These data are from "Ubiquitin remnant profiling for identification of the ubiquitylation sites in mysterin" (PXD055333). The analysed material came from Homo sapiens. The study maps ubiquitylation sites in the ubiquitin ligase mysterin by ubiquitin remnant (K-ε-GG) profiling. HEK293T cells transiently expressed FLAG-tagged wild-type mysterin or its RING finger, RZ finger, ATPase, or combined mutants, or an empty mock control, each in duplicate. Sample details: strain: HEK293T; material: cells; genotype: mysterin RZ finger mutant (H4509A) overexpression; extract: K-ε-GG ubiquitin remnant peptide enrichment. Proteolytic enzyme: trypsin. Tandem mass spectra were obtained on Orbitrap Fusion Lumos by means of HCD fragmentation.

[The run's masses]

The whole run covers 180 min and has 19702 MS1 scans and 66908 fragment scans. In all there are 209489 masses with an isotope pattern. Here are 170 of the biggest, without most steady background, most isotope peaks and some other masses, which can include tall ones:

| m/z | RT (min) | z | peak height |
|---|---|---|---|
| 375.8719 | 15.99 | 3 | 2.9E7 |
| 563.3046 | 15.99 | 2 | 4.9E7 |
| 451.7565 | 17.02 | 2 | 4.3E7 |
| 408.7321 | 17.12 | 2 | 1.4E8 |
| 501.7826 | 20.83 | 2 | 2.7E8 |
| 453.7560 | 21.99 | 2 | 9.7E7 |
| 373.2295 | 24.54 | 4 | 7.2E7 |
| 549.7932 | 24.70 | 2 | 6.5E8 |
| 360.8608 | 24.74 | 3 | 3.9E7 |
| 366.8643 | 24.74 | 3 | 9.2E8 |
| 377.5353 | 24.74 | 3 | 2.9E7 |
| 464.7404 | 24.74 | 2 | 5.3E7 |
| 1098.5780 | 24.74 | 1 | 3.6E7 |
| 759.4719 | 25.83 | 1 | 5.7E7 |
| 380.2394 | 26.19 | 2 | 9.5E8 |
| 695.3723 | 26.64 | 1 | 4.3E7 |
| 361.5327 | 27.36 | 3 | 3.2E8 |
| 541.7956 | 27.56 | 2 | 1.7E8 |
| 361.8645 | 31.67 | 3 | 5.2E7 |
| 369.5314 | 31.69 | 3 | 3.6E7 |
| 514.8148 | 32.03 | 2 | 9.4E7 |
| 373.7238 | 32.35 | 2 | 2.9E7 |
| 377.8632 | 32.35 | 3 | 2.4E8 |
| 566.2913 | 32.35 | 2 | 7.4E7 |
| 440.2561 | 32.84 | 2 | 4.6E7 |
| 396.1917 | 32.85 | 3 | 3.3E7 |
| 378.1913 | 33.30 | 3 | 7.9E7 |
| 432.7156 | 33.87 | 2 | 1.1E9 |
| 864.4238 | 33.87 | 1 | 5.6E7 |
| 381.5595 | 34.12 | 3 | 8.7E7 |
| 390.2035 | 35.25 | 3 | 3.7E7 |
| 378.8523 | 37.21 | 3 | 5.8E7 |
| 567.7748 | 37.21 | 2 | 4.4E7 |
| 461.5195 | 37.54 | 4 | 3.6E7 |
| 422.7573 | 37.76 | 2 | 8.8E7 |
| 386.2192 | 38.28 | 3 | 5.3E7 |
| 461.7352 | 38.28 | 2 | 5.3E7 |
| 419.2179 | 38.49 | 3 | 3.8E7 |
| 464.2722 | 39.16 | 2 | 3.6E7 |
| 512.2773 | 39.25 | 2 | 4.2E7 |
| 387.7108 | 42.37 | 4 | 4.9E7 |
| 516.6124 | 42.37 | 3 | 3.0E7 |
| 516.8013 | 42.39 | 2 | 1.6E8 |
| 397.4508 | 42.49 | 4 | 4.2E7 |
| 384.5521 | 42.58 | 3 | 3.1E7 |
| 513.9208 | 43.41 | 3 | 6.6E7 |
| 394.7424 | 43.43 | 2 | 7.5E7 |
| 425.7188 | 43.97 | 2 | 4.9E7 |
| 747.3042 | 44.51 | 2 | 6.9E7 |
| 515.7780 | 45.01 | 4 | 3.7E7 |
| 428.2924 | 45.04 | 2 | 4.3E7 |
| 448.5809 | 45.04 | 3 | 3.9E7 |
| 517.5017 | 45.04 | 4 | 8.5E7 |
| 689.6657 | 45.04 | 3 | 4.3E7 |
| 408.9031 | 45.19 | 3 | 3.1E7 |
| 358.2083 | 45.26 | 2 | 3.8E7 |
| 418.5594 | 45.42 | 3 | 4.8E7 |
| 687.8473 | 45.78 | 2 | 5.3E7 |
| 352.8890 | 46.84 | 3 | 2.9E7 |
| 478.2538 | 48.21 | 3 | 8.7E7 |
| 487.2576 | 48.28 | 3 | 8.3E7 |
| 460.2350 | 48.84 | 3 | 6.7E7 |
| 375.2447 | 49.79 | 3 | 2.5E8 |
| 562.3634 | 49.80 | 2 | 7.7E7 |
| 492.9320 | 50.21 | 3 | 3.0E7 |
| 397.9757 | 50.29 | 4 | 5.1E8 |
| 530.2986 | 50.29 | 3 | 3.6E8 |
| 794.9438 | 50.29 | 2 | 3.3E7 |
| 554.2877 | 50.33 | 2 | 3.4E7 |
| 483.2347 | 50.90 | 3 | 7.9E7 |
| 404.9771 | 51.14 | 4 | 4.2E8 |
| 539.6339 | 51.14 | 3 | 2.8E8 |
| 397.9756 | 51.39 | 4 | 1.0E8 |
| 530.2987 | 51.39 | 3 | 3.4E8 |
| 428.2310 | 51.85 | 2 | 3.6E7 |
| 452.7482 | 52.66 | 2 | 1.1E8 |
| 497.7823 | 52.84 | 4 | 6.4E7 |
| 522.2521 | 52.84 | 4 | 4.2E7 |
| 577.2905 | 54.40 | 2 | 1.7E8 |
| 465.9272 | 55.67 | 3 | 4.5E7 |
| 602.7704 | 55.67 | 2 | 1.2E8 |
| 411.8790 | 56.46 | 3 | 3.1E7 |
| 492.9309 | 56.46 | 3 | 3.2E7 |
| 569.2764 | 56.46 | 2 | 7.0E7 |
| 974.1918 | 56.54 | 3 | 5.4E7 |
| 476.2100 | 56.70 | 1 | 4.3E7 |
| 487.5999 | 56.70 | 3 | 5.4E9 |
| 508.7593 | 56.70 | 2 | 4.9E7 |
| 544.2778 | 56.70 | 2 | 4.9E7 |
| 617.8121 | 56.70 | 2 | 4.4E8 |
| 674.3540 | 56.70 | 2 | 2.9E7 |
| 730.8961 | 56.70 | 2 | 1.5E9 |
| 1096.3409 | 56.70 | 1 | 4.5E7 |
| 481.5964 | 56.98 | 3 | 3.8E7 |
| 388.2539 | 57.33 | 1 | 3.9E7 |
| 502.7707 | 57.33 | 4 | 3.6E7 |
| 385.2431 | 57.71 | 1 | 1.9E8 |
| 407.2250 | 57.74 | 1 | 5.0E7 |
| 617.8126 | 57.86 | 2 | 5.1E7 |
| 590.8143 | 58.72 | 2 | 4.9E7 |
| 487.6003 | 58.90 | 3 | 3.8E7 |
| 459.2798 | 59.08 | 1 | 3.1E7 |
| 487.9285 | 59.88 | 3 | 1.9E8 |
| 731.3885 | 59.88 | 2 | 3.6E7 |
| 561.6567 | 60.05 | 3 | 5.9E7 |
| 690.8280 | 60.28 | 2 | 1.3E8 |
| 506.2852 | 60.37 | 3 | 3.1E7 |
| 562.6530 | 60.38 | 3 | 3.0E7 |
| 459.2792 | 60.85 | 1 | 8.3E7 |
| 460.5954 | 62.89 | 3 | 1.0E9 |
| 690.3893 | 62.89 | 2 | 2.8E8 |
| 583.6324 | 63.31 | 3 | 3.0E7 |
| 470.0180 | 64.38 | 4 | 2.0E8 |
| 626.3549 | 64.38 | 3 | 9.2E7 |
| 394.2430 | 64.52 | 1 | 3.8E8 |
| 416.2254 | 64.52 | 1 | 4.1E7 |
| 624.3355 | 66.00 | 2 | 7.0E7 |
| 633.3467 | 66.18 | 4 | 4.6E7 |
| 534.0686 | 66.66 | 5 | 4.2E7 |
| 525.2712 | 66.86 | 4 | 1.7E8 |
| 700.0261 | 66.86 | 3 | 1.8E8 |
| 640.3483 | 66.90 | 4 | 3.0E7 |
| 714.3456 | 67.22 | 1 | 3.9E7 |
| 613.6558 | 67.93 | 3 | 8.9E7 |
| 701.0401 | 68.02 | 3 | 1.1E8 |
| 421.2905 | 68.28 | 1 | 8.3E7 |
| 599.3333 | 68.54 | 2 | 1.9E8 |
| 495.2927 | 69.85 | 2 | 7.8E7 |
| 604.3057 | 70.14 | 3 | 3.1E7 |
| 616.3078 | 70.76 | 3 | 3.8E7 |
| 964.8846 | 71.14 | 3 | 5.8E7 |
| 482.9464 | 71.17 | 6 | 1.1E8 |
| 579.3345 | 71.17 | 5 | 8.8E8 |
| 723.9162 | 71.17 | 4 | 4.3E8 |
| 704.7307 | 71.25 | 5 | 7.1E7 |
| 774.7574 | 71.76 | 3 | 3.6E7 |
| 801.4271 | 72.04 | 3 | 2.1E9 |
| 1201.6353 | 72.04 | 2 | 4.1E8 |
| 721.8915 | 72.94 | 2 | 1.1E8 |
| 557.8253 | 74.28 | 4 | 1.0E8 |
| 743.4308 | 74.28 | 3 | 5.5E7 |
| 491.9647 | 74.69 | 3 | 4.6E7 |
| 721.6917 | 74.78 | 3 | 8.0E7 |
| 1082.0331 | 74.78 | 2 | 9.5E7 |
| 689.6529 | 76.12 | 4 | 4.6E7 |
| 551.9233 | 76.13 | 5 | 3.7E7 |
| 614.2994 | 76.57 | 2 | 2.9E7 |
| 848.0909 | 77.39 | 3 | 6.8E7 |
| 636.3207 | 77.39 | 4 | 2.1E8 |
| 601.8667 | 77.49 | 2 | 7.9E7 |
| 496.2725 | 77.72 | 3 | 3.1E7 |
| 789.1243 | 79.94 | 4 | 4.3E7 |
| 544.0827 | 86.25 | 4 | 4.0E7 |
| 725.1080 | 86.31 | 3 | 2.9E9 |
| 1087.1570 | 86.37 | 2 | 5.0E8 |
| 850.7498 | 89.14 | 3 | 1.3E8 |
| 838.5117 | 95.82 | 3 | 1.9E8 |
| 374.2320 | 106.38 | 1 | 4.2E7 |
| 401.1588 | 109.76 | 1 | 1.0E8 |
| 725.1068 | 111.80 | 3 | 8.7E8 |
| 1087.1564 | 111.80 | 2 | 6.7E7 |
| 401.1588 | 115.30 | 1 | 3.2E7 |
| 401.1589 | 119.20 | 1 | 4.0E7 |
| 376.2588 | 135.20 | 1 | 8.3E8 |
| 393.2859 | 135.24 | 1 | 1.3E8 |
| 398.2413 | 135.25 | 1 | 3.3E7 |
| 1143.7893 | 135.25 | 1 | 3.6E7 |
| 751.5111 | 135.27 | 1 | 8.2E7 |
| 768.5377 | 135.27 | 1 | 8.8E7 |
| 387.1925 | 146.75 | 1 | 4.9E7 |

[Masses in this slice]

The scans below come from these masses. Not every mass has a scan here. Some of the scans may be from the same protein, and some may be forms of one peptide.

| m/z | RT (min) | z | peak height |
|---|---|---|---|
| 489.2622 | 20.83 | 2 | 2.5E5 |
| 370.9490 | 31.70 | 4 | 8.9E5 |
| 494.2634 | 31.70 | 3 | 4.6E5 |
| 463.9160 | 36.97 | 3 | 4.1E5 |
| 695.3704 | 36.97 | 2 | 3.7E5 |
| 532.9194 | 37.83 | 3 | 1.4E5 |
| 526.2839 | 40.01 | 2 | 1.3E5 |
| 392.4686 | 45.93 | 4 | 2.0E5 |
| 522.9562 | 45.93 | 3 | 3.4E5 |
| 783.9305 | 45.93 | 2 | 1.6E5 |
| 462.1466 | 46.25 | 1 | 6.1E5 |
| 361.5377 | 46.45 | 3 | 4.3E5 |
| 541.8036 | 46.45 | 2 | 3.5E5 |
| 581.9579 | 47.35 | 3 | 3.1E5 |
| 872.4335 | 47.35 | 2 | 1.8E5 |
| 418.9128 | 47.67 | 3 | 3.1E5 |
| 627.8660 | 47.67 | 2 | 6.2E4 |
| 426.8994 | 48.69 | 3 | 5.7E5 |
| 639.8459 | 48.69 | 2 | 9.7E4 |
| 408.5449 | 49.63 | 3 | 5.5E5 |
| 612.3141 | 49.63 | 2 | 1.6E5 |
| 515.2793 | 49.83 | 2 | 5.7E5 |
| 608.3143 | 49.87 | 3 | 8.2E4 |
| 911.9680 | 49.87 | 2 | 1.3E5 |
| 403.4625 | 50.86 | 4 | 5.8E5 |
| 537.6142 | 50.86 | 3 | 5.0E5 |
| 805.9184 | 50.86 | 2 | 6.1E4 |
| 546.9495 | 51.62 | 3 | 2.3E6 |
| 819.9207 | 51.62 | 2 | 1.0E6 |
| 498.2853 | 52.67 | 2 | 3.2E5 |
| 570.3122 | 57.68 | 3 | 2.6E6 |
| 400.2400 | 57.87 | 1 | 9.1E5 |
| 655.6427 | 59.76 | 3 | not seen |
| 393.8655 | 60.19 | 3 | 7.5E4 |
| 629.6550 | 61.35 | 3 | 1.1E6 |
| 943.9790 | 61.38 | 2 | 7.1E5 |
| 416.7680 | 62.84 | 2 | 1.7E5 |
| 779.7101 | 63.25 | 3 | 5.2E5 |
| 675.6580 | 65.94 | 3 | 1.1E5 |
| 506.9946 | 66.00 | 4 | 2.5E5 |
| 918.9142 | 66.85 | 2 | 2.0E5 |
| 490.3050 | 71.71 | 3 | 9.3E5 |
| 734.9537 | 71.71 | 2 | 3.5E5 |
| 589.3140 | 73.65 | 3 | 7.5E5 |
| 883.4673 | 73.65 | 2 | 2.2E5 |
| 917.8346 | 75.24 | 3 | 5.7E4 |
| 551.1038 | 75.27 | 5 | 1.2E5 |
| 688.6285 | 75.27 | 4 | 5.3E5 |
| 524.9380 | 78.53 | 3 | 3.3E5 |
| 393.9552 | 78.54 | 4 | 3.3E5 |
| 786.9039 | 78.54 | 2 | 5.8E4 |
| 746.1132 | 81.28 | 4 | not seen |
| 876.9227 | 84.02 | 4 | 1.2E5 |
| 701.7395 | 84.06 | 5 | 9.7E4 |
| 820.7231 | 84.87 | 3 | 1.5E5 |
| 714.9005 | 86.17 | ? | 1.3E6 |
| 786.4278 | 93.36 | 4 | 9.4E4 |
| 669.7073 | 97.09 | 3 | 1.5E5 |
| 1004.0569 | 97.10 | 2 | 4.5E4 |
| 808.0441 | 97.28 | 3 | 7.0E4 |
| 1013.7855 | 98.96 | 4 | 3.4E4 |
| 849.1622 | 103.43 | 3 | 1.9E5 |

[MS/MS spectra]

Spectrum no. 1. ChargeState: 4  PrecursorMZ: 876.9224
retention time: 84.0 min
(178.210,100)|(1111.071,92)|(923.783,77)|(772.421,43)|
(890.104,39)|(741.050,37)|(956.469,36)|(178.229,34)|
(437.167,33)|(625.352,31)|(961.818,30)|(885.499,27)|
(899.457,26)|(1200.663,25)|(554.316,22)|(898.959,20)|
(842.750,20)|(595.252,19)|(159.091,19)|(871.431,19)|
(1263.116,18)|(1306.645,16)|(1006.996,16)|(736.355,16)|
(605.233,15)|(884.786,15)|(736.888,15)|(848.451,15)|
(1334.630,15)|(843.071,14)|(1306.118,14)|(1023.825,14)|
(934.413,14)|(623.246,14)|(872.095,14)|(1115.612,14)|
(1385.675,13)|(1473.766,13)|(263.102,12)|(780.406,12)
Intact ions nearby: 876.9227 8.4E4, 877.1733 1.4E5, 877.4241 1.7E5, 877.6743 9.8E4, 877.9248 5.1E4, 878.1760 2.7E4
Peak assignments: 1111.071 = y19(2+), 923.783 = y25(3+), 772.421 = y5, 890.104 = y24(3+), 741.050 = y19(3+), 956.469 = y16(2+), 437.167 = b4, 625.352 = y4, 885.499 = y6, 899.457 = y15(2+)+i, 554.316 = y3, 898.959 = y15(2+), 595.252 = a5, 159.091 = imm(W), 605.233 = b5-H2O, 623.246 = b5, 263.102 = FD internal
Rank 1: SSFDWLTGSSTDPLVDHTSPSSDSLLFAHK(gg)R
ID confidence: strong, 90%

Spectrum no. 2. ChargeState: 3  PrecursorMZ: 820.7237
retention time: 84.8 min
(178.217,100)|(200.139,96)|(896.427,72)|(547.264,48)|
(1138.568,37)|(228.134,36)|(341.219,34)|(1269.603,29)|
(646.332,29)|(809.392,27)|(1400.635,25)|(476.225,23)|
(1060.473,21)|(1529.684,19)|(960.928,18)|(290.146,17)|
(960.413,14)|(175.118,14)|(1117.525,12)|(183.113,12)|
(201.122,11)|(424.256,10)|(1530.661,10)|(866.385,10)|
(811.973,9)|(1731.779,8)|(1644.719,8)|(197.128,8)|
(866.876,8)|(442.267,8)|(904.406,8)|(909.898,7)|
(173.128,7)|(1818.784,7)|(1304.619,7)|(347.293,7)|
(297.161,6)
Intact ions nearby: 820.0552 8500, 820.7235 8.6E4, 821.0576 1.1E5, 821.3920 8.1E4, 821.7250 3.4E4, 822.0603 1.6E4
Peak assignments: 200.139 = a2, 896.427 = y7, 547.264 = y4, 1138.568 = y8, 228.134 = b2, 341.219 = b3, 1269.603 = y9, 646.332 = y5, 809.392 = y6, 1400.635 = y10, 476.225 = y3, 1060.473 = y17(2+), 1529.684 = y11, 290.146 = y2, 960.413 = y15(2+), 175.118 = y1, 183.113 = TV-H2O internal, 201.122 = TV internal, 424.256 = b4-H2O, 866.385 = y13(2+), 1644.719 = y12, 442.267 = b4, 909.898 = y14(2+), 173.128 = TV-CO internal, 1818.784 = y14
Rank 1: NLLTVTSSDEMMK(gg)SYVAWDR
ID confidence: very strong, 99%

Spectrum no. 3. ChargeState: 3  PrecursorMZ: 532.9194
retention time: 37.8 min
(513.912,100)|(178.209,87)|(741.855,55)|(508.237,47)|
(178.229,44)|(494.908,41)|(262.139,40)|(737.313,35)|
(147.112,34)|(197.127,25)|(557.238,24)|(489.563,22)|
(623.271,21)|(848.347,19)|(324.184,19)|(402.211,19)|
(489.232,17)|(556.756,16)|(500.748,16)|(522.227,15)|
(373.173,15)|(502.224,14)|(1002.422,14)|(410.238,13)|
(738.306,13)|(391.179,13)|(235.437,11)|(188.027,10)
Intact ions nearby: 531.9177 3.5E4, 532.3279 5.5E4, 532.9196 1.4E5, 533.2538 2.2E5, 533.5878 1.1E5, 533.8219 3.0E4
Peak assignments: 262.139 = y2, 737.313 = y6, 147.112 = y1, 197.127 = a2, 557.238 = y9-NH3(2+), 623.271 = y5, 848.347 = y7-NH3, 522.227 = y4, 373.173 = y3-H2O, 1002.422 = y8, 391.179 = y3
Rank 1: (pyro)-QLK(gg)QHQNTMEDK
ID confidence: very strong, 99%

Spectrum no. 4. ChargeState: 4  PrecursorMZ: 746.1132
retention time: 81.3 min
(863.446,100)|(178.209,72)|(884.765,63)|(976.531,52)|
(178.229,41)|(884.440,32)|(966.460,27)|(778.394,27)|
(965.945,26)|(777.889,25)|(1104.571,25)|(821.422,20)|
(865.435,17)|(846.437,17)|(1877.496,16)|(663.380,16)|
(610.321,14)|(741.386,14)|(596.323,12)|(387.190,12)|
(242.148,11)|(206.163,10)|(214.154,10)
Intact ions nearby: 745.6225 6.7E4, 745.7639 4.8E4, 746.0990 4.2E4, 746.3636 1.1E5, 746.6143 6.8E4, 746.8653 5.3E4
Peak assignments: 778.394 = y12(2+)+i, 965.945 = y15(2+), 777.889 = y12(2+), 821.422 = y13(2+), 663.380 = y5
Rank 1: DSK(gg)PPGNLKEC(cam)SPWMSDFKVEFLR
ID confidence: very weak, 30%
Other possibilities: DSKPPGNLK(gg)EC(cam)SPWMSDFKVEFLR (very weak, 30%); something unlisted (weak, 40%)
The site of the modification is ambiguous.

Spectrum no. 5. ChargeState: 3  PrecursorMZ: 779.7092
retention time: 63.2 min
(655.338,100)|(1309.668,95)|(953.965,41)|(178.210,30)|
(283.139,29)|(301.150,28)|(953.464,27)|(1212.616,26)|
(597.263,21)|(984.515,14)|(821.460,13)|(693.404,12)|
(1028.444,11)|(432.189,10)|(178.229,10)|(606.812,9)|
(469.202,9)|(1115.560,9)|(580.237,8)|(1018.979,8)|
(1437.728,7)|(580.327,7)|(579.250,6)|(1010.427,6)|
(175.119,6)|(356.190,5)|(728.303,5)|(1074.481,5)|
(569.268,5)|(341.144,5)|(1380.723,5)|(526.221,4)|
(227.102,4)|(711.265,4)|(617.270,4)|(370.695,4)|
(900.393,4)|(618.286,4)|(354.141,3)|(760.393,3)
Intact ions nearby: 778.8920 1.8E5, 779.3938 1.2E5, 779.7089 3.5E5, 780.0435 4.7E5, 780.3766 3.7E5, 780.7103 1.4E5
Peak assignments: 655.338 = y9(2+), 1309.668 = y9, 953.965 = y16(2+)+i, 283.139 = b3-H2O, 301.150 = b3, 953.464 = y16(2+), 1212.616 = y8, 984.515 = y6, 821.460 = y5, 693.404 = y4, 1028.444 = b11, 432.189 = b4, 606.812 = y8(2+), 469.202 = PEGGQ internal, 1115.560 = y7, 1018.979 = y17(2+), 1437.728 = y11, 1010.427 = b11-H2O, 175.119 = y1, 341.144 = PEGG internal, 526.221 = PEGGQG internal, 227.102 = PE internal, 617.270 = PPMYQ internal, 900.393 = b9
Rank 1: ATQMPEGGQGAPPMYQLYK(gg)R
ID confidence: very strong, 99%

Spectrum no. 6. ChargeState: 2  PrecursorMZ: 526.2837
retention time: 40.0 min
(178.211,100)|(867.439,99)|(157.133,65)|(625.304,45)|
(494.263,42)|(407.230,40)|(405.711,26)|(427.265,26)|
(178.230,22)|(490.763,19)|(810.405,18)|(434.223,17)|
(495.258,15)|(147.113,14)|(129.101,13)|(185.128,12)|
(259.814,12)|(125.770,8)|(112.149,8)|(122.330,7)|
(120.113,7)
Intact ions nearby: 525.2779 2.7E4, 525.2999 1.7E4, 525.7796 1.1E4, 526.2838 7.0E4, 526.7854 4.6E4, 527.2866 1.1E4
Peak assignments: 867.439 = y6, 157.133 = a2, 625.304 = y5, 494.263 = y4, 407.230 = y3, 427.265 = b3, 490.763 = y7(2+), 434.223 = y6(2+), 147.113 = y1, 129.101 = y1-H2O, 185.128 = b2
Rank 1: ALK(gg)MSPYK
ID confidence: very strong, 99%

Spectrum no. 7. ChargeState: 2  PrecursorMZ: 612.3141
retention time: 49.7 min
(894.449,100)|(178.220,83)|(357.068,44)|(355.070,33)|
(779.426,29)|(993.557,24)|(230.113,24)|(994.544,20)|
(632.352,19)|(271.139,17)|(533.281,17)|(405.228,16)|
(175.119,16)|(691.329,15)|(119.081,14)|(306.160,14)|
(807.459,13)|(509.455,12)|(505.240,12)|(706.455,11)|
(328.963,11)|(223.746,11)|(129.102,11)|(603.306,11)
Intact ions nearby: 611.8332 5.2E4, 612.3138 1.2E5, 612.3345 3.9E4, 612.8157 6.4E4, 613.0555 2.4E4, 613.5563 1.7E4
Peak assignments: 894.449 = y7, 779.426 = y6, 632.352 = y5, 533.281 = y4, 405.228 = y3, 175.119 = y1, 691.329 = b5, 306.160 = y2, 505.240 = K(gg)DF internal, 603.306 = precursor-H2O(2+)
Rank 1: SK(gg)DFVQVMR
ID confidence: very strong, 99%

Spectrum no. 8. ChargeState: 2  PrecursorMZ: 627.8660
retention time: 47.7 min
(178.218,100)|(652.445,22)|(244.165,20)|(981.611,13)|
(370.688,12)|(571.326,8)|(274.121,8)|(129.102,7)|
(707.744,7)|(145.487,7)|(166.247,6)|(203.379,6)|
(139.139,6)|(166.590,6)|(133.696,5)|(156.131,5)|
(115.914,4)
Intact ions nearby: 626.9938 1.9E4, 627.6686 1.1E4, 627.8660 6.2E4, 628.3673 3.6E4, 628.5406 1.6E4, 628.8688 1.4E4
Peak assignments: 652.445 = y6, 244.165 = y2, 981.611 = y8, 571.326 = y9(2+), 274.121 = b2, 129.102 = y1-H2O
Rank 1: IC(cam)SK(gg)PVVLPK
ID confidence: strong, 90%

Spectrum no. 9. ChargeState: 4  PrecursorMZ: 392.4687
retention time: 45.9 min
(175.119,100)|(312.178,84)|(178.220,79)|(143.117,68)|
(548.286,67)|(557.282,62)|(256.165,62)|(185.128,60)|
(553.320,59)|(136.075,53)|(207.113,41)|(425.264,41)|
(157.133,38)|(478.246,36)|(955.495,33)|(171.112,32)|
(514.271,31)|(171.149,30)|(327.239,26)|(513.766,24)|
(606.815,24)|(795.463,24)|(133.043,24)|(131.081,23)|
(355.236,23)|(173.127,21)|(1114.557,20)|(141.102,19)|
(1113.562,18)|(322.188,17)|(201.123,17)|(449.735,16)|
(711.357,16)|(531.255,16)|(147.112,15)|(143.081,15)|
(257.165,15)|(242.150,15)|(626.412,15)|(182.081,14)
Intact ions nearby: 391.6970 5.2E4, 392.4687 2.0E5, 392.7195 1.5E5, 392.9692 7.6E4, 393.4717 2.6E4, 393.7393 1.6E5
Peak assignments: 175.119 = y1, 312.178 = y2, 143.117 = AV-CO internal, 557.282 = y8(2+), 256.165 = b3, 185.128 = b2, 553.320 = y4, 425.264 = y3, 157.133 = a2, 478.246 = y6(2+), 955.495 = y6, 171.112 = AV internal, 327.239 = a4, 513.766 = y7(2+), 606.815 = y9(2+), 795.463 = y5, 133.043 = imm(C(cam)), 355.236 = b4, 1114.557 = y8+i, 1113.562 = y8, 143.081 = AA internal, 242.150 = QL internal
Rank 1: LAAVVSAC(cam)K(gg)QLHR
ID confidence: very strong, 99%

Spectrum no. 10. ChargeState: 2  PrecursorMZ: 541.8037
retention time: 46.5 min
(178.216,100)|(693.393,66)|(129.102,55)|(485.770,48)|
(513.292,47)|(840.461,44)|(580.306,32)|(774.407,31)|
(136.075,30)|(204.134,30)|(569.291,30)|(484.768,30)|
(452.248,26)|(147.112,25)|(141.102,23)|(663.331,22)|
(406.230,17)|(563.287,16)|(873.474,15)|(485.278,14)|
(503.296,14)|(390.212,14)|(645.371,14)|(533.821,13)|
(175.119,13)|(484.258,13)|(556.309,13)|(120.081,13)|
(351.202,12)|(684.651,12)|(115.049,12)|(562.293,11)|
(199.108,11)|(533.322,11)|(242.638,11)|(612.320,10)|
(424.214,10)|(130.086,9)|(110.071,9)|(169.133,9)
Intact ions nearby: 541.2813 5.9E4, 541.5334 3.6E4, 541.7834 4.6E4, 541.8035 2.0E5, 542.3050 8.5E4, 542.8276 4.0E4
Peak assignments: 693.393 = y6, 129.102 = y1-H2O, 840.461 = y7, 580.306 = y5, 204.134 = y2, 452.248 = y4, 147.112 = y1, 503.296 = b3, 390.212 = b2, 120.081 = imm(F), 351.202 = y3, 562.293 = y5-H2O, 130.086 = y1-NH3
Rank 1: K(gg)FIQTFGK
ID confidence: very strong, 99%

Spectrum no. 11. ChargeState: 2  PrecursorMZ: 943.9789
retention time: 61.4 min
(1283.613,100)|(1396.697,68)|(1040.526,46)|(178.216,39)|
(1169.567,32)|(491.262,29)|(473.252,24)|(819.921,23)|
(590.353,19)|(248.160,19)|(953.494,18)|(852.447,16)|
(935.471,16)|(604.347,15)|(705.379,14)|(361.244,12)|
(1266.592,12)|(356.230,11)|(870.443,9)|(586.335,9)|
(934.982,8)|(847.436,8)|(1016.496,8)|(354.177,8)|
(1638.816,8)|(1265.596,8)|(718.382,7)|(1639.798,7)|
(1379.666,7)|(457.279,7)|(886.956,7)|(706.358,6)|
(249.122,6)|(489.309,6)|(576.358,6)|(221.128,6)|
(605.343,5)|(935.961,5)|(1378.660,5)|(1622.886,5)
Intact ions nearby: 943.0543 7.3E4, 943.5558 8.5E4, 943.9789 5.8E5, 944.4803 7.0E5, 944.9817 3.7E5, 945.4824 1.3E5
Peak assignments: 1283.613 = y11, 1396.697 = y12, 1040.526 = y9, 1169.567 = y10, 491.262 = b3, 473.252 = b3-H2O, 819.921 = y13(2+), 590.353 = y5, 248.160 = y2, 953.494 = y8, 852.447 = y7, 935.471 = precursor-NH3(2+), 604.347 = b4, 705.379 = y6, 361.244 = y3, 1266.592 = y11-NH3, 356.230 = K(gg)L internal, 870.443 = y14(2+), 586.335 = b4-H2O, 934.982 = precursor-H2O(2+), 847.436 = b6, 1265.596 = y11-H2O, 718.382 = b5, 1639.798 = b13, 1379.666 = y12-NH3, 457.279 = TK(gg)L internal, 249.122 = b2, 489.309 = y4, 221.128 = a2
Rank 1: FTK(gg)LNESTFDTQITK
ID confidence: very strong, 99%

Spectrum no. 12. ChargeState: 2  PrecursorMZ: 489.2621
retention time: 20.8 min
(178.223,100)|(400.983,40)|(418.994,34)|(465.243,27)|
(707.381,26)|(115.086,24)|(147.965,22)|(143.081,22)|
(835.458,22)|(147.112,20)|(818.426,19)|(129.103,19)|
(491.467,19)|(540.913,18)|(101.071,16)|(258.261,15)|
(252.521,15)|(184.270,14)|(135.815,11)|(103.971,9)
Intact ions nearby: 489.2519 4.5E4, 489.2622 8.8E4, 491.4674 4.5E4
Peak assignments: 465.243 = y4, 707.381 = y5, 115.086 = a2, 143.081 = b2, 147.112 = y1, 129.103 = y1-H2O, 101.071 = imm(Q)
Rank 1: AAQK(gg)GFNK
ID confidence: very strong, 99%

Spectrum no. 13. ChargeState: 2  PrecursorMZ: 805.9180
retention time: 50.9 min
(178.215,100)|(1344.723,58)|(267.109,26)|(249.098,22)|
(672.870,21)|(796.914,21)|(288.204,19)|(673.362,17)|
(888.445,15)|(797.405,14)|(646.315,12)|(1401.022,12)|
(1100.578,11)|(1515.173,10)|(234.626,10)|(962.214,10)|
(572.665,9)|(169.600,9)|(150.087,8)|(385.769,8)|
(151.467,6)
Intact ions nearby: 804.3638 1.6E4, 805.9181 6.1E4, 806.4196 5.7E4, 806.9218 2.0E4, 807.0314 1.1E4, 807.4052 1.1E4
Peak assignments: 1344.723 = y11, 267.109 = b2, 249.098 = b2-H2O, 672.870 = y11(2+), 796.914 = precursor-H2O(2+), 288.204 = y2, 888.445 = y7, 797.405 = precursor-NH3(2+), 646.315 = y6
Rank 1: EHPFLVK(gg)GGEDLR
ID confidence: strong, 90%

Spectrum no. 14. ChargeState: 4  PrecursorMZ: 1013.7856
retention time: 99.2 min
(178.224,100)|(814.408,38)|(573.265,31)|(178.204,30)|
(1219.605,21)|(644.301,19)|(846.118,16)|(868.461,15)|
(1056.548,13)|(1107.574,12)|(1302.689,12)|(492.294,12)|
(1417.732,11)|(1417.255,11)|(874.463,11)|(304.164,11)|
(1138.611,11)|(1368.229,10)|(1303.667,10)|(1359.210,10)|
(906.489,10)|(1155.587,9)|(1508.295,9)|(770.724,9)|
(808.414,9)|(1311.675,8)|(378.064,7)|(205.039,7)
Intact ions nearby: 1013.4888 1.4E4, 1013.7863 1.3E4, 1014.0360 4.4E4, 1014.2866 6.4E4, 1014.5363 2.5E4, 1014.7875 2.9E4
Peak assignments: 814.408 = y8, 573.265 = y5, 1219.605 = y10, 644.301 = y6, 1056.548 = y9, 1302.689 = b25-NH3(2+), 492.294 = b5, 1417.255 = b27(2+), 874.463 = b25(3+), 304.164 = y2, 1359.210 = b26-NH3(2+)
Rank 1: AGLLHNILPSQSTDLHHSVGTELLSLVYK(gg)GIAPGDER
ID confidence: weak, 60%
Other possibilities: something unlisted (weak, 40%)

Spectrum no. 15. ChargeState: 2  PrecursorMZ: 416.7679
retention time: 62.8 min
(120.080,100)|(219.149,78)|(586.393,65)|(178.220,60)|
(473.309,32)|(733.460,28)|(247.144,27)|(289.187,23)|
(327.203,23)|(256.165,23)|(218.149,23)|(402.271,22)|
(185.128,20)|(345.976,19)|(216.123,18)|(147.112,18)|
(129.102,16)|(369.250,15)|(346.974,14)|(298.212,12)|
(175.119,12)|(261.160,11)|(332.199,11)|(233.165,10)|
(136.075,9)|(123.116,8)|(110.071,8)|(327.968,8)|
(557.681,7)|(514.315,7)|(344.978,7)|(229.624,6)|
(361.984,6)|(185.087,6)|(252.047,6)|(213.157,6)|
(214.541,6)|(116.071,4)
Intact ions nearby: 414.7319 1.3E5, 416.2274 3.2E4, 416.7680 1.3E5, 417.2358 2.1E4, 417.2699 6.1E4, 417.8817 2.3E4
Peak assignments: 120.080 = imm(F), 219.149 = a2, 586.393 = y6, 473.309 = y5, 733.460 = y7, 247.144 = b2, 289.187 = y3, 327.203 = ALAA internal, 256.165 = ALA internal, 218.149 = y2, 402.271 = y4, 185.128 = LA internal, 147.112 = y1, 129.102 = y1-H2O, 369.250 = LALA internal, 298.212 = LAL internal, 261.160 = FL internal, 332.199 = FLA internal, 233.165 = FL-CO internal
Rank 1: VFLALAAK
ID confidence: very strong, 99%

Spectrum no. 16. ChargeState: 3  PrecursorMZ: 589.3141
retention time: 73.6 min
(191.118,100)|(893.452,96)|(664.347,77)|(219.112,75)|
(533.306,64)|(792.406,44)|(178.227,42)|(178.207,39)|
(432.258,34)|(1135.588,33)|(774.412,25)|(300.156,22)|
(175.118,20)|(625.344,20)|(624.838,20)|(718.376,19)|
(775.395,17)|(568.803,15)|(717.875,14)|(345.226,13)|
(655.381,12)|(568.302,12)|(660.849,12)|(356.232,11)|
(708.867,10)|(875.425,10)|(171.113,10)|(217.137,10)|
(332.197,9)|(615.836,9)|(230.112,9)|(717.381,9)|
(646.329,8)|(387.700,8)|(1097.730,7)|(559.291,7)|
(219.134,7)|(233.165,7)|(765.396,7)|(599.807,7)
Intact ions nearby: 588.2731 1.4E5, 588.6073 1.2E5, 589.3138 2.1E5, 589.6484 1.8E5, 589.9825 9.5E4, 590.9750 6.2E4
Peak assignments: 191.118 = a2, 893.452 = y8, 664.347 = y6, 219.112 = b2, 533.306 = y5, 792.406 = y7, 432.258 = y4, 1135.588 = y9, 774.412 = y13(2+), 300.156 = LGE internal, 175.118 = y1, 625.344 = y10(2+)+i, 624.838 = y10(2+), 718.376 = y12(2+)+i, 568.803 = y9(2+)+i, 717.875 = y12(2+), 345.226 = y3, 568.302 = y9(2+), 356.232 = LK(gg) internal, 708.867 = y12-H2O(2+), 171.113 = LG internal, 332.197 = b3, 615.836 = y10-H2O(2+), 230.112 = TQ internal, 646.329 = y6-H2O, 387.700 = y7-H2O(2+), 559.291 = y9-H2O(2+)
Rank 1: AFLGELK(gg)TQMTSAVR
ID confidence: very strong, 99%

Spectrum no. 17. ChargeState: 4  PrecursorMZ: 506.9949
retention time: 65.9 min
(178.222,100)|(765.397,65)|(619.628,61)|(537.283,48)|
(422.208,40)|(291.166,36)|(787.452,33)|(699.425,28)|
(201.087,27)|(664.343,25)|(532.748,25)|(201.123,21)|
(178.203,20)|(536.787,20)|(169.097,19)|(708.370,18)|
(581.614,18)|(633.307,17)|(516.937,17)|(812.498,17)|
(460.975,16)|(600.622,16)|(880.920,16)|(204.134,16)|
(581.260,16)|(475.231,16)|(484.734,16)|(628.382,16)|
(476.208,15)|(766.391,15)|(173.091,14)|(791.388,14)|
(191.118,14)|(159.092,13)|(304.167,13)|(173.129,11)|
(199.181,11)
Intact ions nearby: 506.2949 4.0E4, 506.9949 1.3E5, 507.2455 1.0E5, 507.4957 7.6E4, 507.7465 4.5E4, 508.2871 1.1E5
Peak assignments: 765.397 = y6, 619.628 = y14(3+), 422.208 = y4, 291.166 = y3, 664.343 = y5, 169.097 = b2, 204.134 = y2, 475.231 = TK(gg)M internal, 791.388 = y12-H2O(2+), 159.092 = imm(W)
Rank 1: APPC(cam)EYKDWLTK(gg)MSGK
ID confidence: strong, 90%

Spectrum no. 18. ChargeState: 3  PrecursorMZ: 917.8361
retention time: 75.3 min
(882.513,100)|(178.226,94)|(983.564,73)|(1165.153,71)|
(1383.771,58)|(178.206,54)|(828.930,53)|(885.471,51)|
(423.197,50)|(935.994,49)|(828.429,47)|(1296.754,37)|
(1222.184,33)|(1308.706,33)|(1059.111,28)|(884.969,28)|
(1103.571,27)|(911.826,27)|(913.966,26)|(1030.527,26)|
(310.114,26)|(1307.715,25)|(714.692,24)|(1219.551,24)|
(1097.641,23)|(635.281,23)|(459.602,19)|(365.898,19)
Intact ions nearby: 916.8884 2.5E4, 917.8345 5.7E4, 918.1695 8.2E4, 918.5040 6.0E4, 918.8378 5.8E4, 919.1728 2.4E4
Peak assignments: 882.513 = y8, 983.564 = y9, 1165.153 = y20(2+), 828.930 = b14(2+)+i, 885.471 = b15(2+)+i, 423.197 = b4, 828.429 = b14(2+), 1296.754 = y12, 1059.111 = y18(2+), 884.969 = b15(2+), 911.826 = precursor-H2O(3+), 310.114 = b3, 1307.715 = y23(2+), 635.281 = b6
Rank 1: HGDLPDIQIK(gg)HSSLITPLQAVAQR
ID confidence: strong, 90%

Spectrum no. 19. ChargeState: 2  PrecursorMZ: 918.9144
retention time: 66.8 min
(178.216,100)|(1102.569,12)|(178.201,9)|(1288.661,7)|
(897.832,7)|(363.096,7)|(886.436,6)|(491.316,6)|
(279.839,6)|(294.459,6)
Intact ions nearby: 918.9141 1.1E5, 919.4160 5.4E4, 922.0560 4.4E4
Peak assignments: 1102.569 = y9, 1288.661 = y10, 363.096 = b3
Rank 1: C(cam)DSWWAK(gg)DSPLETK
ID confidence: weak, 55%
Other possibilities: something unlisted (weak, 45%)

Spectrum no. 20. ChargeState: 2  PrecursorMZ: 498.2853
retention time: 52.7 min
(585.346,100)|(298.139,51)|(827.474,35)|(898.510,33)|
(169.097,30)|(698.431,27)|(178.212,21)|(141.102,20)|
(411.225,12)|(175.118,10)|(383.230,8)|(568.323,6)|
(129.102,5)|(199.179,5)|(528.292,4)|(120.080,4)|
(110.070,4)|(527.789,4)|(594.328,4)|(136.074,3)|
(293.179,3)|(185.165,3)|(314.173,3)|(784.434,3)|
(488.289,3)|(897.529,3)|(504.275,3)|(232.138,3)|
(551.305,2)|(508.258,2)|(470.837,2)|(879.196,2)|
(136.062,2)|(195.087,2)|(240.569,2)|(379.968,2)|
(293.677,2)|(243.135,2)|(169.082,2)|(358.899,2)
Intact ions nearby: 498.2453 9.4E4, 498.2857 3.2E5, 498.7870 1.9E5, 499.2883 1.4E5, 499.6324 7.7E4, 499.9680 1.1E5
Peak assignments: 585.346 = y4, 298.139 = b3, 827.474 = y6, 898.510 = y7, 169.097 = b2, 698.431 = y5, 141.102 = a2, 411.225 = b4, 175.118 = y1, 383.230 = a4, 568.323 = y4-NH3, 293.179 = y4(2+), 314.173 = AEL internal, 488.289 = y3, 243.135 = EL internal
Rank 1: PAELPAK(gg)R
ID confidence: very strong, 99%

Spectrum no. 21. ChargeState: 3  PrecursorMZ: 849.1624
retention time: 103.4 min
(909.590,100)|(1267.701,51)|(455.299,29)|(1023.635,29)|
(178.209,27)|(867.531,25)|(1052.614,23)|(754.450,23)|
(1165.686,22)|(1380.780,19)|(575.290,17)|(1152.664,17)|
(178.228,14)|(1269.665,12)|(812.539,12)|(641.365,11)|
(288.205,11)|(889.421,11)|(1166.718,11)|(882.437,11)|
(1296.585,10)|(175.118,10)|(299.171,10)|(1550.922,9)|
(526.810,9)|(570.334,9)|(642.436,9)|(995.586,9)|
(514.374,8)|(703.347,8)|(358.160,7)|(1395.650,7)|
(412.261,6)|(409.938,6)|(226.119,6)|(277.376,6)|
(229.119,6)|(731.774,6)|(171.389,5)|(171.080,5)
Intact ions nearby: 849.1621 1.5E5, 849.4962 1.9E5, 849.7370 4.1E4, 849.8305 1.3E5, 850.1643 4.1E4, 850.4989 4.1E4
Peak assignments: 909.590 = y8, 1267.701 = y11, 455.299 = y8(2+), 1023.635 = y9, 867.531 = b7, 1052.614 = b9, 754.450 = b6, 1165.686 = b10, 1380.780 = y12, 1152.664 = y10, 812.539 = y7, 641.365 = b5, 288.205 = y2, 175.118 = y1, 299.171 = IQG internal, 526.810 = b9(2+), 642.436 = y5, 995.586 = b8, 514.374 = y4, 358.160 = IDE internal, 229.119 = ID internal
Rank 1: LAK(gg)DVLIQGLIDENPGLQLIIR
ID confidence: very strong, 99%

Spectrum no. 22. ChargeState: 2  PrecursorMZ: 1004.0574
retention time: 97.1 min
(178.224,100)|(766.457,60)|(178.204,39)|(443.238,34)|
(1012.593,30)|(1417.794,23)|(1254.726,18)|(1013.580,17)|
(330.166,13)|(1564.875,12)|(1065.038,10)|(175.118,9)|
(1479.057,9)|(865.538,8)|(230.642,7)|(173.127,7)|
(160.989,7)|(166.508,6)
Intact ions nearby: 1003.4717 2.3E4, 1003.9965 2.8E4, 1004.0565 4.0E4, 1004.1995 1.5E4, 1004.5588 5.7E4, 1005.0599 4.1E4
Peak assignments: 766.457 = y7, 443.238 = y4, 1012.593 = y9, 1417.794 = y11, 1254.726 = y10, 330.166 = b3, 1564.875 = b12, 175.118 = y1, 173.127 = a2
Rank 1: SIELFYK(gg)FVPLLPGNR
ID confidence: very strong, 99%

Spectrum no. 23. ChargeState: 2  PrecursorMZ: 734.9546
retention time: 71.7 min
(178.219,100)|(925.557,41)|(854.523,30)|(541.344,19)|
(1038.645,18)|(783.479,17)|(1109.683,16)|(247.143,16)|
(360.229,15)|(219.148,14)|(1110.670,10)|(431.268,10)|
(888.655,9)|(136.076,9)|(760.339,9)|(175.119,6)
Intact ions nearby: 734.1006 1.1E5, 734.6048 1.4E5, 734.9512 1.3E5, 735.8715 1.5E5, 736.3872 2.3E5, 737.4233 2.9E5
Relative to scan 15, the neutral mass is about 636.37 Da heavier. Shared peaks include that scan's b2. Shifted by that mass: scan 15's y1 to 783.479 (y6 here), y2 to 854.523 (y7 here), y3 to 925.557 (y8 here), y4 to 1038.645 (y9 here), y5 to 1109.683 (y10 here).
Peak assignments: 925.557 = y8, 854.523 = y7, 541.344 = y5, 1038.645 = y9, 783.479 = y6, 1109.683 = y10, 247.143 = b2, 360.229 = b3, 219.148 = a2, 431.268 = b4, 175.119 = y1
Rank 1: VFLALAAK(gg)GPVLR
ID confidence: very strong, 99%

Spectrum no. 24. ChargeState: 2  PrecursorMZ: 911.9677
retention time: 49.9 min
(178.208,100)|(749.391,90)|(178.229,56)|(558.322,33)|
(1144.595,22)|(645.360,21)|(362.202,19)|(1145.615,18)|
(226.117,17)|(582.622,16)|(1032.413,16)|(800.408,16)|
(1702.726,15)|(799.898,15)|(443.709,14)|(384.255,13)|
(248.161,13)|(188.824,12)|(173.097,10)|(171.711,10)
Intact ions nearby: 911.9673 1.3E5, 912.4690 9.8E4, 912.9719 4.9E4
Peak assignments: 749.391 = y12(2+), 558.322 = y5, 1144.595 = y9, 645.360 = y6, 362.202 = y3, 226.117 = PQ internal, 799.898 = y13(2+), 248.161 = y2
Rank 1: (pyro)-QITPQQQEK(gg)SPVNTK
ID confidence: very strong, 99%

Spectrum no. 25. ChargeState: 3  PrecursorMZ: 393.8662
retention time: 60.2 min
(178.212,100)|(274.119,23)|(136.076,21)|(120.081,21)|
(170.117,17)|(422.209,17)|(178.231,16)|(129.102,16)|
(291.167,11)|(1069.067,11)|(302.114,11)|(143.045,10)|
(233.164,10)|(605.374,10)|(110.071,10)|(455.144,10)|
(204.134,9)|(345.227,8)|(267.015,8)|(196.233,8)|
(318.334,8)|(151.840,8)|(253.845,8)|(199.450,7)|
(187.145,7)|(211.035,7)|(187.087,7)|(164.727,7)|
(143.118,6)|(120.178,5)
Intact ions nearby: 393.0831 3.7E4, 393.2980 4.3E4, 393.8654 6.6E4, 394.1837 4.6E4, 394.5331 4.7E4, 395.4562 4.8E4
Compared with scan 17, the neutral mass is about 845.37 Da lighter. Recurring here: scan 17's y2, y3 and y4.
Peak assignments: 274.119 = a2, 422.209 = y4, 129.102 = y1-H2O, 291.167 = y3, 302.114 = b2, 204.134 = y2
Rank 1: DWLTK(gg)MSGK
ID confidence: very strong, 99%

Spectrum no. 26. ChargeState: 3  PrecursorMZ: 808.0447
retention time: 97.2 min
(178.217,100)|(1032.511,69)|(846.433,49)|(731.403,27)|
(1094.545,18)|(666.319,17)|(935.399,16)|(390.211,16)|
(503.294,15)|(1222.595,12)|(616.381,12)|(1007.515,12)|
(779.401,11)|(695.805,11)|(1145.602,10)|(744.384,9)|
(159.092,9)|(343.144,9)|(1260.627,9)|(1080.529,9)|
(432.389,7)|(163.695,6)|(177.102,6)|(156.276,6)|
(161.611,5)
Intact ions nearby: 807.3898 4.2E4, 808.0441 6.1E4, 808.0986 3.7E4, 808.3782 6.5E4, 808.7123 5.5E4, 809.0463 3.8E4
Peak assignments: 1032.511 = y8, 846.433 = y7, 731.403 = y6, 935.399 = b7, 390.211 = y3, 503.294 = y4, 616.381 = y5, 695.805 = b11(2+), 1145.602 = y9, 159.092 = imm(W), 343.144 = PMN internal
Rank 1: YPDAK(gg)MDPMNIWDDIITNR
ID confidence: strong, 90%

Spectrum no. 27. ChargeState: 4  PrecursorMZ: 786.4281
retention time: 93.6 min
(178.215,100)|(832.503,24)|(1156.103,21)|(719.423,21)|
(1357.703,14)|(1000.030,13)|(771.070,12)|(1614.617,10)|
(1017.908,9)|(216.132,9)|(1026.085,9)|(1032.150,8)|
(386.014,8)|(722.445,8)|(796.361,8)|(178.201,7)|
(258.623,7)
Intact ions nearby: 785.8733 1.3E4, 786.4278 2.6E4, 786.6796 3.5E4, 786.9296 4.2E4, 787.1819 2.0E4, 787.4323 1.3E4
Peak assignments: 832.503 = b8, 1156.103 = y21(2+), 719.423 = b7, 1000.030 = y18(2+), 771.070 = y21(3+), 722.445 = y6
Rank 1: AGLLHNILPSQSTDLHHSVGTELLSLVYK
ID confidence: weak, 60%
Other possibilities: something unlisted (weak, 40%)

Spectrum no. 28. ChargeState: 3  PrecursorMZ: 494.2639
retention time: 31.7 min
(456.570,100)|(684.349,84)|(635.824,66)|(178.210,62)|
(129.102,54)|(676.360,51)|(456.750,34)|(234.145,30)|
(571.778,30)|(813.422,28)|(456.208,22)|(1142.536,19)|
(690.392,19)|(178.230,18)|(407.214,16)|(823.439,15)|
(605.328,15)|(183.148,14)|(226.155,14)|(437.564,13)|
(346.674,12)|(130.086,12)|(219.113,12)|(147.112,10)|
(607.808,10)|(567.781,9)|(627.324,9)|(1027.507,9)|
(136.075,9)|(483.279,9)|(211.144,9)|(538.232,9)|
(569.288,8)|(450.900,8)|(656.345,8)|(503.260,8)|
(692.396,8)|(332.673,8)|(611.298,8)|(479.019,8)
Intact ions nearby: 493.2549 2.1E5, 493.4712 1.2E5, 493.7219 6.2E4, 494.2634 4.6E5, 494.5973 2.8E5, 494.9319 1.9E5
Peak assignments: 456.570 = y11(3+), 684.349 = y11(2+), 635.824 = y10(2+), 129.102 = y1-H2O, 676.360 = y5, 456.750 = y7(2+), 234.145 = y2, 571.778 = y9(2+), 813.422 = y6, 456.208 = PKDD internal, 1142.536 = y9, 407.214 = y6(2+), 605.328 = y4, 183.148 = a2, 226.155 = PK internal, 130.086 = y1-NH3, 147.112 = y1, 1027.507 = y8, 211.144 = b2, 569.288 = b5
Rank 1: LPKDDVHAK(gg)ESK
ID confidence: very strong, 99%

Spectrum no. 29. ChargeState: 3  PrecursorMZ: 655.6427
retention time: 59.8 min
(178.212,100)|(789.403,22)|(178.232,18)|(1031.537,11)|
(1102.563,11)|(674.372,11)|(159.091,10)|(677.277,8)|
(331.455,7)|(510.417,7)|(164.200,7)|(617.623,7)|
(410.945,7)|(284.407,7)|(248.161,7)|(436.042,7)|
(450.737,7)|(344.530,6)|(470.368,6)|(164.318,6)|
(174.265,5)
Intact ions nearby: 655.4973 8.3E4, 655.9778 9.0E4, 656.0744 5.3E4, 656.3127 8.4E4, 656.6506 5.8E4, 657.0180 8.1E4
Peak assignments: 789.403 = y7, 1031.537 = y8, 1102.563 = y9, 674.372 = y6, 159.091 = imm(W), 677.277 = b5, 248.161 = y2
Rank 1: KC(cam)DSWWAK(gg)DSPLETK
ID confidence: strong, 85%
Other possibilities: something unlisted (very weak, 15%)

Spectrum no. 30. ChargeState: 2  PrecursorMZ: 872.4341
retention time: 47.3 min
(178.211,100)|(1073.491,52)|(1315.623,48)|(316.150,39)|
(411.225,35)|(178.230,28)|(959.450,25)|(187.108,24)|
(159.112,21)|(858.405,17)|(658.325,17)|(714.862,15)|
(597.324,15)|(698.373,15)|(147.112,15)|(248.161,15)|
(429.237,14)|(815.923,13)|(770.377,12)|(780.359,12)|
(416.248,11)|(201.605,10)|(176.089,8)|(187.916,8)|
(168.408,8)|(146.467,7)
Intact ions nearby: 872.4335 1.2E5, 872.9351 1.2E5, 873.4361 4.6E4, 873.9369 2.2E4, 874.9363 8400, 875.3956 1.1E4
Peak assignments: 1073.491 = y9, 1315.623 = y10, 316.150 = b3, 411.225 = y3, 959.450 = y8, 187.108 = b2, 159.112 = a2, 858.405 = y7, 658.325 = y10(2+), 714.862 = y11(2+), 597.324 = y5, 698.373 = y6, 147.112 = y1, 248.161 = y2, 429.237 = b4, 770.377 = y12-H2O(2+)
Rank 1: SVEIK(gg)NTC(cam)TSVYTK
ID confidence: very strong, 99%

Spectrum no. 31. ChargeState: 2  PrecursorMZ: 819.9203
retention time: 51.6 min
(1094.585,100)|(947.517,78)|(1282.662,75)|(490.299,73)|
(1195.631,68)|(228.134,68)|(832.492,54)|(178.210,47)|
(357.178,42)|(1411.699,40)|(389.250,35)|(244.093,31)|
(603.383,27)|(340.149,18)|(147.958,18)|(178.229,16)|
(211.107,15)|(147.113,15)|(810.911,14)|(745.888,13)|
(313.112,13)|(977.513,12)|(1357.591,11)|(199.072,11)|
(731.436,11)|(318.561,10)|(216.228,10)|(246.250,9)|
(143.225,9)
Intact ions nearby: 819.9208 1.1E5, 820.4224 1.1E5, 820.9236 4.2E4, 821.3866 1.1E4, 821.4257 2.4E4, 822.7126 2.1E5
Peak assignments: 1094.585 = y8, 947.517 = y7, 1282.662 = y10, 490.299 = y3, 1195.631 = y9, 228.134 = b2, 832.492 = y6, 357.178 = b3, 1411.699 = y11, 389.250 = y2, 244.093 = NE internal, 603.383 = y4, 340.149 = b3-NH3, 211.107 = b2-NH3, 147.113 = y1, 810.911 = precursor-H2O(2+), 731.436 = y5
Rank 1: LNESTFDTQITK(gg)K
ID confidence: strong, 95%

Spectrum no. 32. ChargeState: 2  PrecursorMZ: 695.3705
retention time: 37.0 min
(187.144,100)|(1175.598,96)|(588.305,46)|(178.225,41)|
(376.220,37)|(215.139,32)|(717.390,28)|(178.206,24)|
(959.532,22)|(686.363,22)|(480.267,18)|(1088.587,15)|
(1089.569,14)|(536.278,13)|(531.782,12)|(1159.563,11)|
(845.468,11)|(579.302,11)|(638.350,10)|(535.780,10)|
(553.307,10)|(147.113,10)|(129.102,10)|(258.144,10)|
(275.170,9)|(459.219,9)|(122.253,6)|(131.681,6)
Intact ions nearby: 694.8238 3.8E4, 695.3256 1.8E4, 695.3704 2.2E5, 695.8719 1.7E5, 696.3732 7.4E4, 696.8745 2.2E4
Peak assignments: 187.144 = a2, 1175.598 = y9, 588.305 = y9(2+), 376.220 = y3, 215.139 = b2, 717.390 = y6, 959.532 = y7, 686.363 = precursor-H2O(2+), 480.267 = y7(2+), 536.278 = y8-NH3(2+), 579.302 = y9-H2O(2+), 535.780 = y8-H2O(2+), 147.113 = y1, 129.102 = y1-H2O, 258.144 = y2-NH3, 275.170 = y2, 459.219 = SEK(gg) internal
Rank 1: TLSEK(gg)NNITQK
ID confidence: very strong, 99%

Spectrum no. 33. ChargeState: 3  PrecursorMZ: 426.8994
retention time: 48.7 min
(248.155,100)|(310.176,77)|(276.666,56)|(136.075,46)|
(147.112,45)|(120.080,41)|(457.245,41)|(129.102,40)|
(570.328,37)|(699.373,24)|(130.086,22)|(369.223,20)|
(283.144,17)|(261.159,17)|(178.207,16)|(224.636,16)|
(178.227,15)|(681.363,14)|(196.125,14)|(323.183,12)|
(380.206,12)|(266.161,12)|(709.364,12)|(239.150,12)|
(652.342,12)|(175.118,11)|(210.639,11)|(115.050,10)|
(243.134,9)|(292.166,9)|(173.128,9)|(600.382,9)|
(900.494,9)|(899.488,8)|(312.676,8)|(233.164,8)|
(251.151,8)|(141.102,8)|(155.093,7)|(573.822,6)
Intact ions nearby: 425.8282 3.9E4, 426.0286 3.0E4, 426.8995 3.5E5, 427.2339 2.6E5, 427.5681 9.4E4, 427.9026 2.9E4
Peak assignments: 310.176 = y2, 136.075 = imm(Y), 147.112 = y1, 120.080 = imm(F), 457.245 = y3, 129.102 = y1-H2O, 570.328 = y4, 699.373 = y5, 130.086 = y1-NH3, 261.159 = LF internal, 681.363 = y5-H2O, 380.206 = b2, 709.364 = b5, 243.134 = IE internal, 292.166 = y2-H2O, 900.494 = y7+i, 899.488 = y7, 233.164 = LF-CO internal
Rank 1: HK(gg)SIELFYK
ID confidence: very strong, 99%

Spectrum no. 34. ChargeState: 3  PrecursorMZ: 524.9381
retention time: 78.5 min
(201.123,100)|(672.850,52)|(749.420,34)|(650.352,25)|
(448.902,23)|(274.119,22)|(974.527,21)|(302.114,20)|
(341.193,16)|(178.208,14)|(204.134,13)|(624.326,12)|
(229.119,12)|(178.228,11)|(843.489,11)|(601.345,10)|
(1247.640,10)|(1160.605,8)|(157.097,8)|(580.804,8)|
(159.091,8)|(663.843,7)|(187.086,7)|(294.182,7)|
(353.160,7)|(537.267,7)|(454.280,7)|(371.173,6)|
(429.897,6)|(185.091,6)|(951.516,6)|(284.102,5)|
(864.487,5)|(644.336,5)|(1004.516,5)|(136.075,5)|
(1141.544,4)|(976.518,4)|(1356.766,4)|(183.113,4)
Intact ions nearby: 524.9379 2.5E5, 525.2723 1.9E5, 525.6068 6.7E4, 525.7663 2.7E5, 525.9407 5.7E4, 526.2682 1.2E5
Peak assignments: 201.123 = a2, 672.850 = y10(2+), 448.902 = y10(3+), 274.119 = SW internal, 974.527 = y7, 341.193 = y3, 204.134 = y2, 624.326 = y9(2+), 229.119 = b2, 843.489 = y6, 601.345 = y5, 1247.640 = y9, 1160.605 = y8, 157.097 = PS-CO internal, 580.804 = y8(2+), 159.091 = imm(W), 663.843 = y10-H2O(2+), 353.160 = PSW-H2O internal, 454.280 = y4, 371.173 = PSW internal, 185.091 = PS internal
Rank 1: DLPSWMK(gg)FLHGK
ID confidence: very strong, 99%

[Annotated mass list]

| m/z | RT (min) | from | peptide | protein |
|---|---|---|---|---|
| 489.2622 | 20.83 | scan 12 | AAQK(gg)GFNK | PRKDC |
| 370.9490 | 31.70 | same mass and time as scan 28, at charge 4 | LPKDDVHAK(gg)ESK | PRKDC |
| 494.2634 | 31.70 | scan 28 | LPKDDVHAK(gg)ESK | PRKDC |
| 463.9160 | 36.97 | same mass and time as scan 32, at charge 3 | TLSEK(gg)NNITQK | PRKDC |
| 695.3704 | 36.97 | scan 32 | TLSEK(gg)NNITQK | PRKDC |
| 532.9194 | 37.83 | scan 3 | (pyro)-QLK(gg)QHQNTMEDK | PRKDC |
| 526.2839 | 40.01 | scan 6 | ALK(gg)MSPYK | PRKDC |
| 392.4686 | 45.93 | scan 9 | LAAVVSAC(cam)K(gg)QLHR | PRKDC |
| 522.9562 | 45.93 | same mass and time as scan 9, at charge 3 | LAAVVSAC(cam)K(gg)QLHR | PRKDC |
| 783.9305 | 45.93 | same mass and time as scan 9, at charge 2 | LAAVVSAC(cam)K(gg)QLHR | PRKDC |
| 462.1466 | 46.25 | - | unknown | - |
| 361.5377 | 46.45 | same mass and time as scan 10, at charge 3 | K(gg)FIQTFGK | PRKDC |
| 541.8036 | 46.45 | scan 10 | K(gg)FIQTFGK | PRKDC |
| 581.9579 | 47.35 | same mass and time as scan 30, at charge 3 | SVEIK(gg)NTC(cam)TSVYTK | PRKDC |
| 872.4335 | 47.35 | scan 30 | SVEIK(gg)NTC(cam)TSVYTK | PRKDC |
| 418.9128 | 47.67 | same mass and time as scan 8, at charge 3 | IC(cam)SK(gg)PVVLPK | PRKDC |
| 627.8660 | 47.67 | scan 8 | IC(cam)SK(gg)PVVLPK | PRKDC |
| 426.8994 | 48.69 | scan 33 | HK(gg)SIELFYK | PRKDC |
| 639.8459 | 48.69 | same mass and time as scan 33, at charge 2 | HK(gg)SIELFYK | PRKDC |
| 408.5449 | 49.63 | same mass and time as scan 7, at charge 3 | SK(gg)DFVQVMR | PRKDC |
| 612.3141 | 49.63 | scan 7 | SK(gg)DFVQVMR | PRKDC |
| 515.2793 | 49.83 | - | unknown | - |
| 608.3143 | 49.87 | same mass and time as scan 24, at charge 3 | (pyro)-QITPQQQEK(gg)SPVNTK | PRKDC |
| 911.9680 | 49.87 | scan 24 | (pyro)-QITPQQQEK(gg)SPVNTK | PRKDC |
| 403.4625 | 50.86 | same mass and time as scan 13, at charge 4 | EHPFLVK(gg)GGEDLR | PRKDC |
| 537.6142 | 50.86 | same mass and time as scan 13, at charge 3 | EHPFLVK(gg)GGEDLR | PRKDC |
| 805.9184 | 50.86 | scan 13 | EHPFLVK(gg)GGEDLR | PRKDC |
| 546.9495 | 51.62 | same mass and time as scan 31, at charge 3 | LNESTFDTQITK(gg)K | PRKDC |
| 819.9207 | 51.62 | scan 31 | LNESTFDTQITK(gg)K | PRKDC |
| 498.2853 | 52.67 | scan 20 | PAELPAK(gg)R | PRKDC |
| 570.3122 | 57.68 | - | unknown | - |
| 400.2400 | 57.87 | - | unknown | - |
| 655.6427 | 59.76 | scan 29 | KC(cam)DSWWAK(gg)DSPLETK | PRKDC |
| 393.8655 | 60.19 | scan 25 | DWLTK(gg)MSGK | PRKDC |
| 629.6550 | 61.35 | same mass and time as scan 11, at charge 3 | FTK(gg)LNESTFDTQITK | PRKDC |
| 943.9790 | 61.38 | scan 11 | FTK(gg)LNESTFDTQITK | PRKDC |
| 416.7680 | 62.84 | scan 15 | VFLALAAK | PRKDC |
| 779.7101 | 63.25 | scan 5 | ATQMPEGGQGAPPMYQLYK(gg)R | PRKDC |
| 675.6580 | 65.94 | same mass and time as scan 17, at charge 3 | APPC(cam)EYKDWLTK(gg)MSGK | PRKDC |
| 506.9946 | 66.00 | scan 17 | APPC(cam)EYKDWLTK(gg)MSGK | PRKDC |
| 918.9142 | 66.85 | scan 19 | C(cam)DSWWAK(gg)DSPLETK (uncertain) | PRKDC, if the peptide is right |
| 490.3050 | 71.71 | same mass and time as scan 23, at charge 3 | VFLALAAK(gg)GPVLR | PRKDC |
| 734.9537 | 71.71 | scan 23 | VFLALAAK(gg)GPVLR | PRKDC |
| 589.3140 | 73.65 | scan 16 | AFLGELK(gg)TQMTSAVR | PRKDC |
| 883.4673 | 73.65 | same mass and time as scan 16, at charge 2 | AFLGELK(gg)TQMTSAVR | PRKDC |
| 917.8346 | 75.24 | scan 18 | HGDLPDIQIK(gg)HSSLITPLQAVAQR | PRKDC |
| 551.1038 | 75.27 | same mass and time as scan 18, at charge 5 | HGDLPDIQIK(gg)HSSLITPLQAVAQR | PRKDC |
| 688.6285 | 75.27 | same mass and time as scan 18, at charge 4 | HGDLPDIQIK(gg)HSSLITPLQAVAQR | PRKDC |
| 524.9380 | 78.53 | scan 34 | DLPSWMK(gg)FLHGK | PRKDC |
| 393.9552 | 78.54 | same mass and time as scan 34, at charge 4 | DLPSWMK(gg)FLHGK | PRKDC |
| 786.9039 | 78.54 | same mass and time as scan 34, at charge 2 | DLPSWMK(gg)FLHGK | PRKDC |
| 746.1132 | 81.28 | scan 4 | DSK(gg)PPGNLKEC(cam)SPWMSDFKVEFLR (only a guess) | PRKDC, if the peptide is right |
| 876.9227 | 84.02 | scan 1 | SSFDWLTGSSTDPLVDHTSPSSDSLLFAHK(gg)R | PRKDC |
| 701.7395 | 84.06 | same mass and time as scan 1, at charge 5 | SSFDWLTGSSTDPLVDHTSPSSDSLLFAHK(gg)R | PRKDC |
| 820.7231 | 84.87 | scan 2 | NLLTVTSSDEMMK(gg)SYVAWDR | PRKDC |
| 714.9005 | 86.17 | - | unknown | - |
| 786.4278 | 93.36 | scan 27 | AGLLHNILPSQSTDLHHSVGTELLSLVYK (uncertain) | PRKDC, if the peptide is right |
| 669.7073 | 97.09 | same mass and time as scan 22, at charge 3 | SIELFYK(gg)FVPLLPGNR | PRKDC |
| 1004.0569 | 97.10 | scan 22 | SIELFYK(gg)FVPLLPGNR | PRKDC |
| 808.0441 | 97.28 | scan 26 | YPDAK(gg)MDPMNIWDDIITNR | PRKDC |
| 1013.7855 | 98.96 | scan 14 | AGLLHNILPSQSTDLHHSVGTELLSLVYK(gg)GIAPGDER (uncertain) | PRKDC, if the peptide is right |
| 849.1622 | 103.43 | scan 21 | LAK(gg)DVLIQGLIDENPGLQLIIR | PRKDC |

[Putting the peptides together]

- Scans 1, 2, 3, 5, 6, 7, 8, 9, 10, 11, 12, 13, 15, 16, 17, 18, 20, 21, 22, 23, 24, 25, 26, 28, 29, 30, 31, 32, 33 and 34: 30 peptides of DNA-dependent protein kinase catalytic subunit (PRKDC, P78527). These scans cover residues 104-117, 199-213, 464-476, 490-499, 821-828, 869-888, 945-964, 1043-1057, 1185-1202, 1405-1412, 1448-1460, 1628-1642, 1855-1870, 1884-1895, 2121-2132, 2348-2359, 2417-2425, 2501-2522, 2654-2684, 2777-2800, 2825-2835, 2902-2909, 3168-3186, 3631-3638, 3747-3759 and 3834-3849 of its 4128 residues. Scans 4, 14, 19 and 27 may belong here too.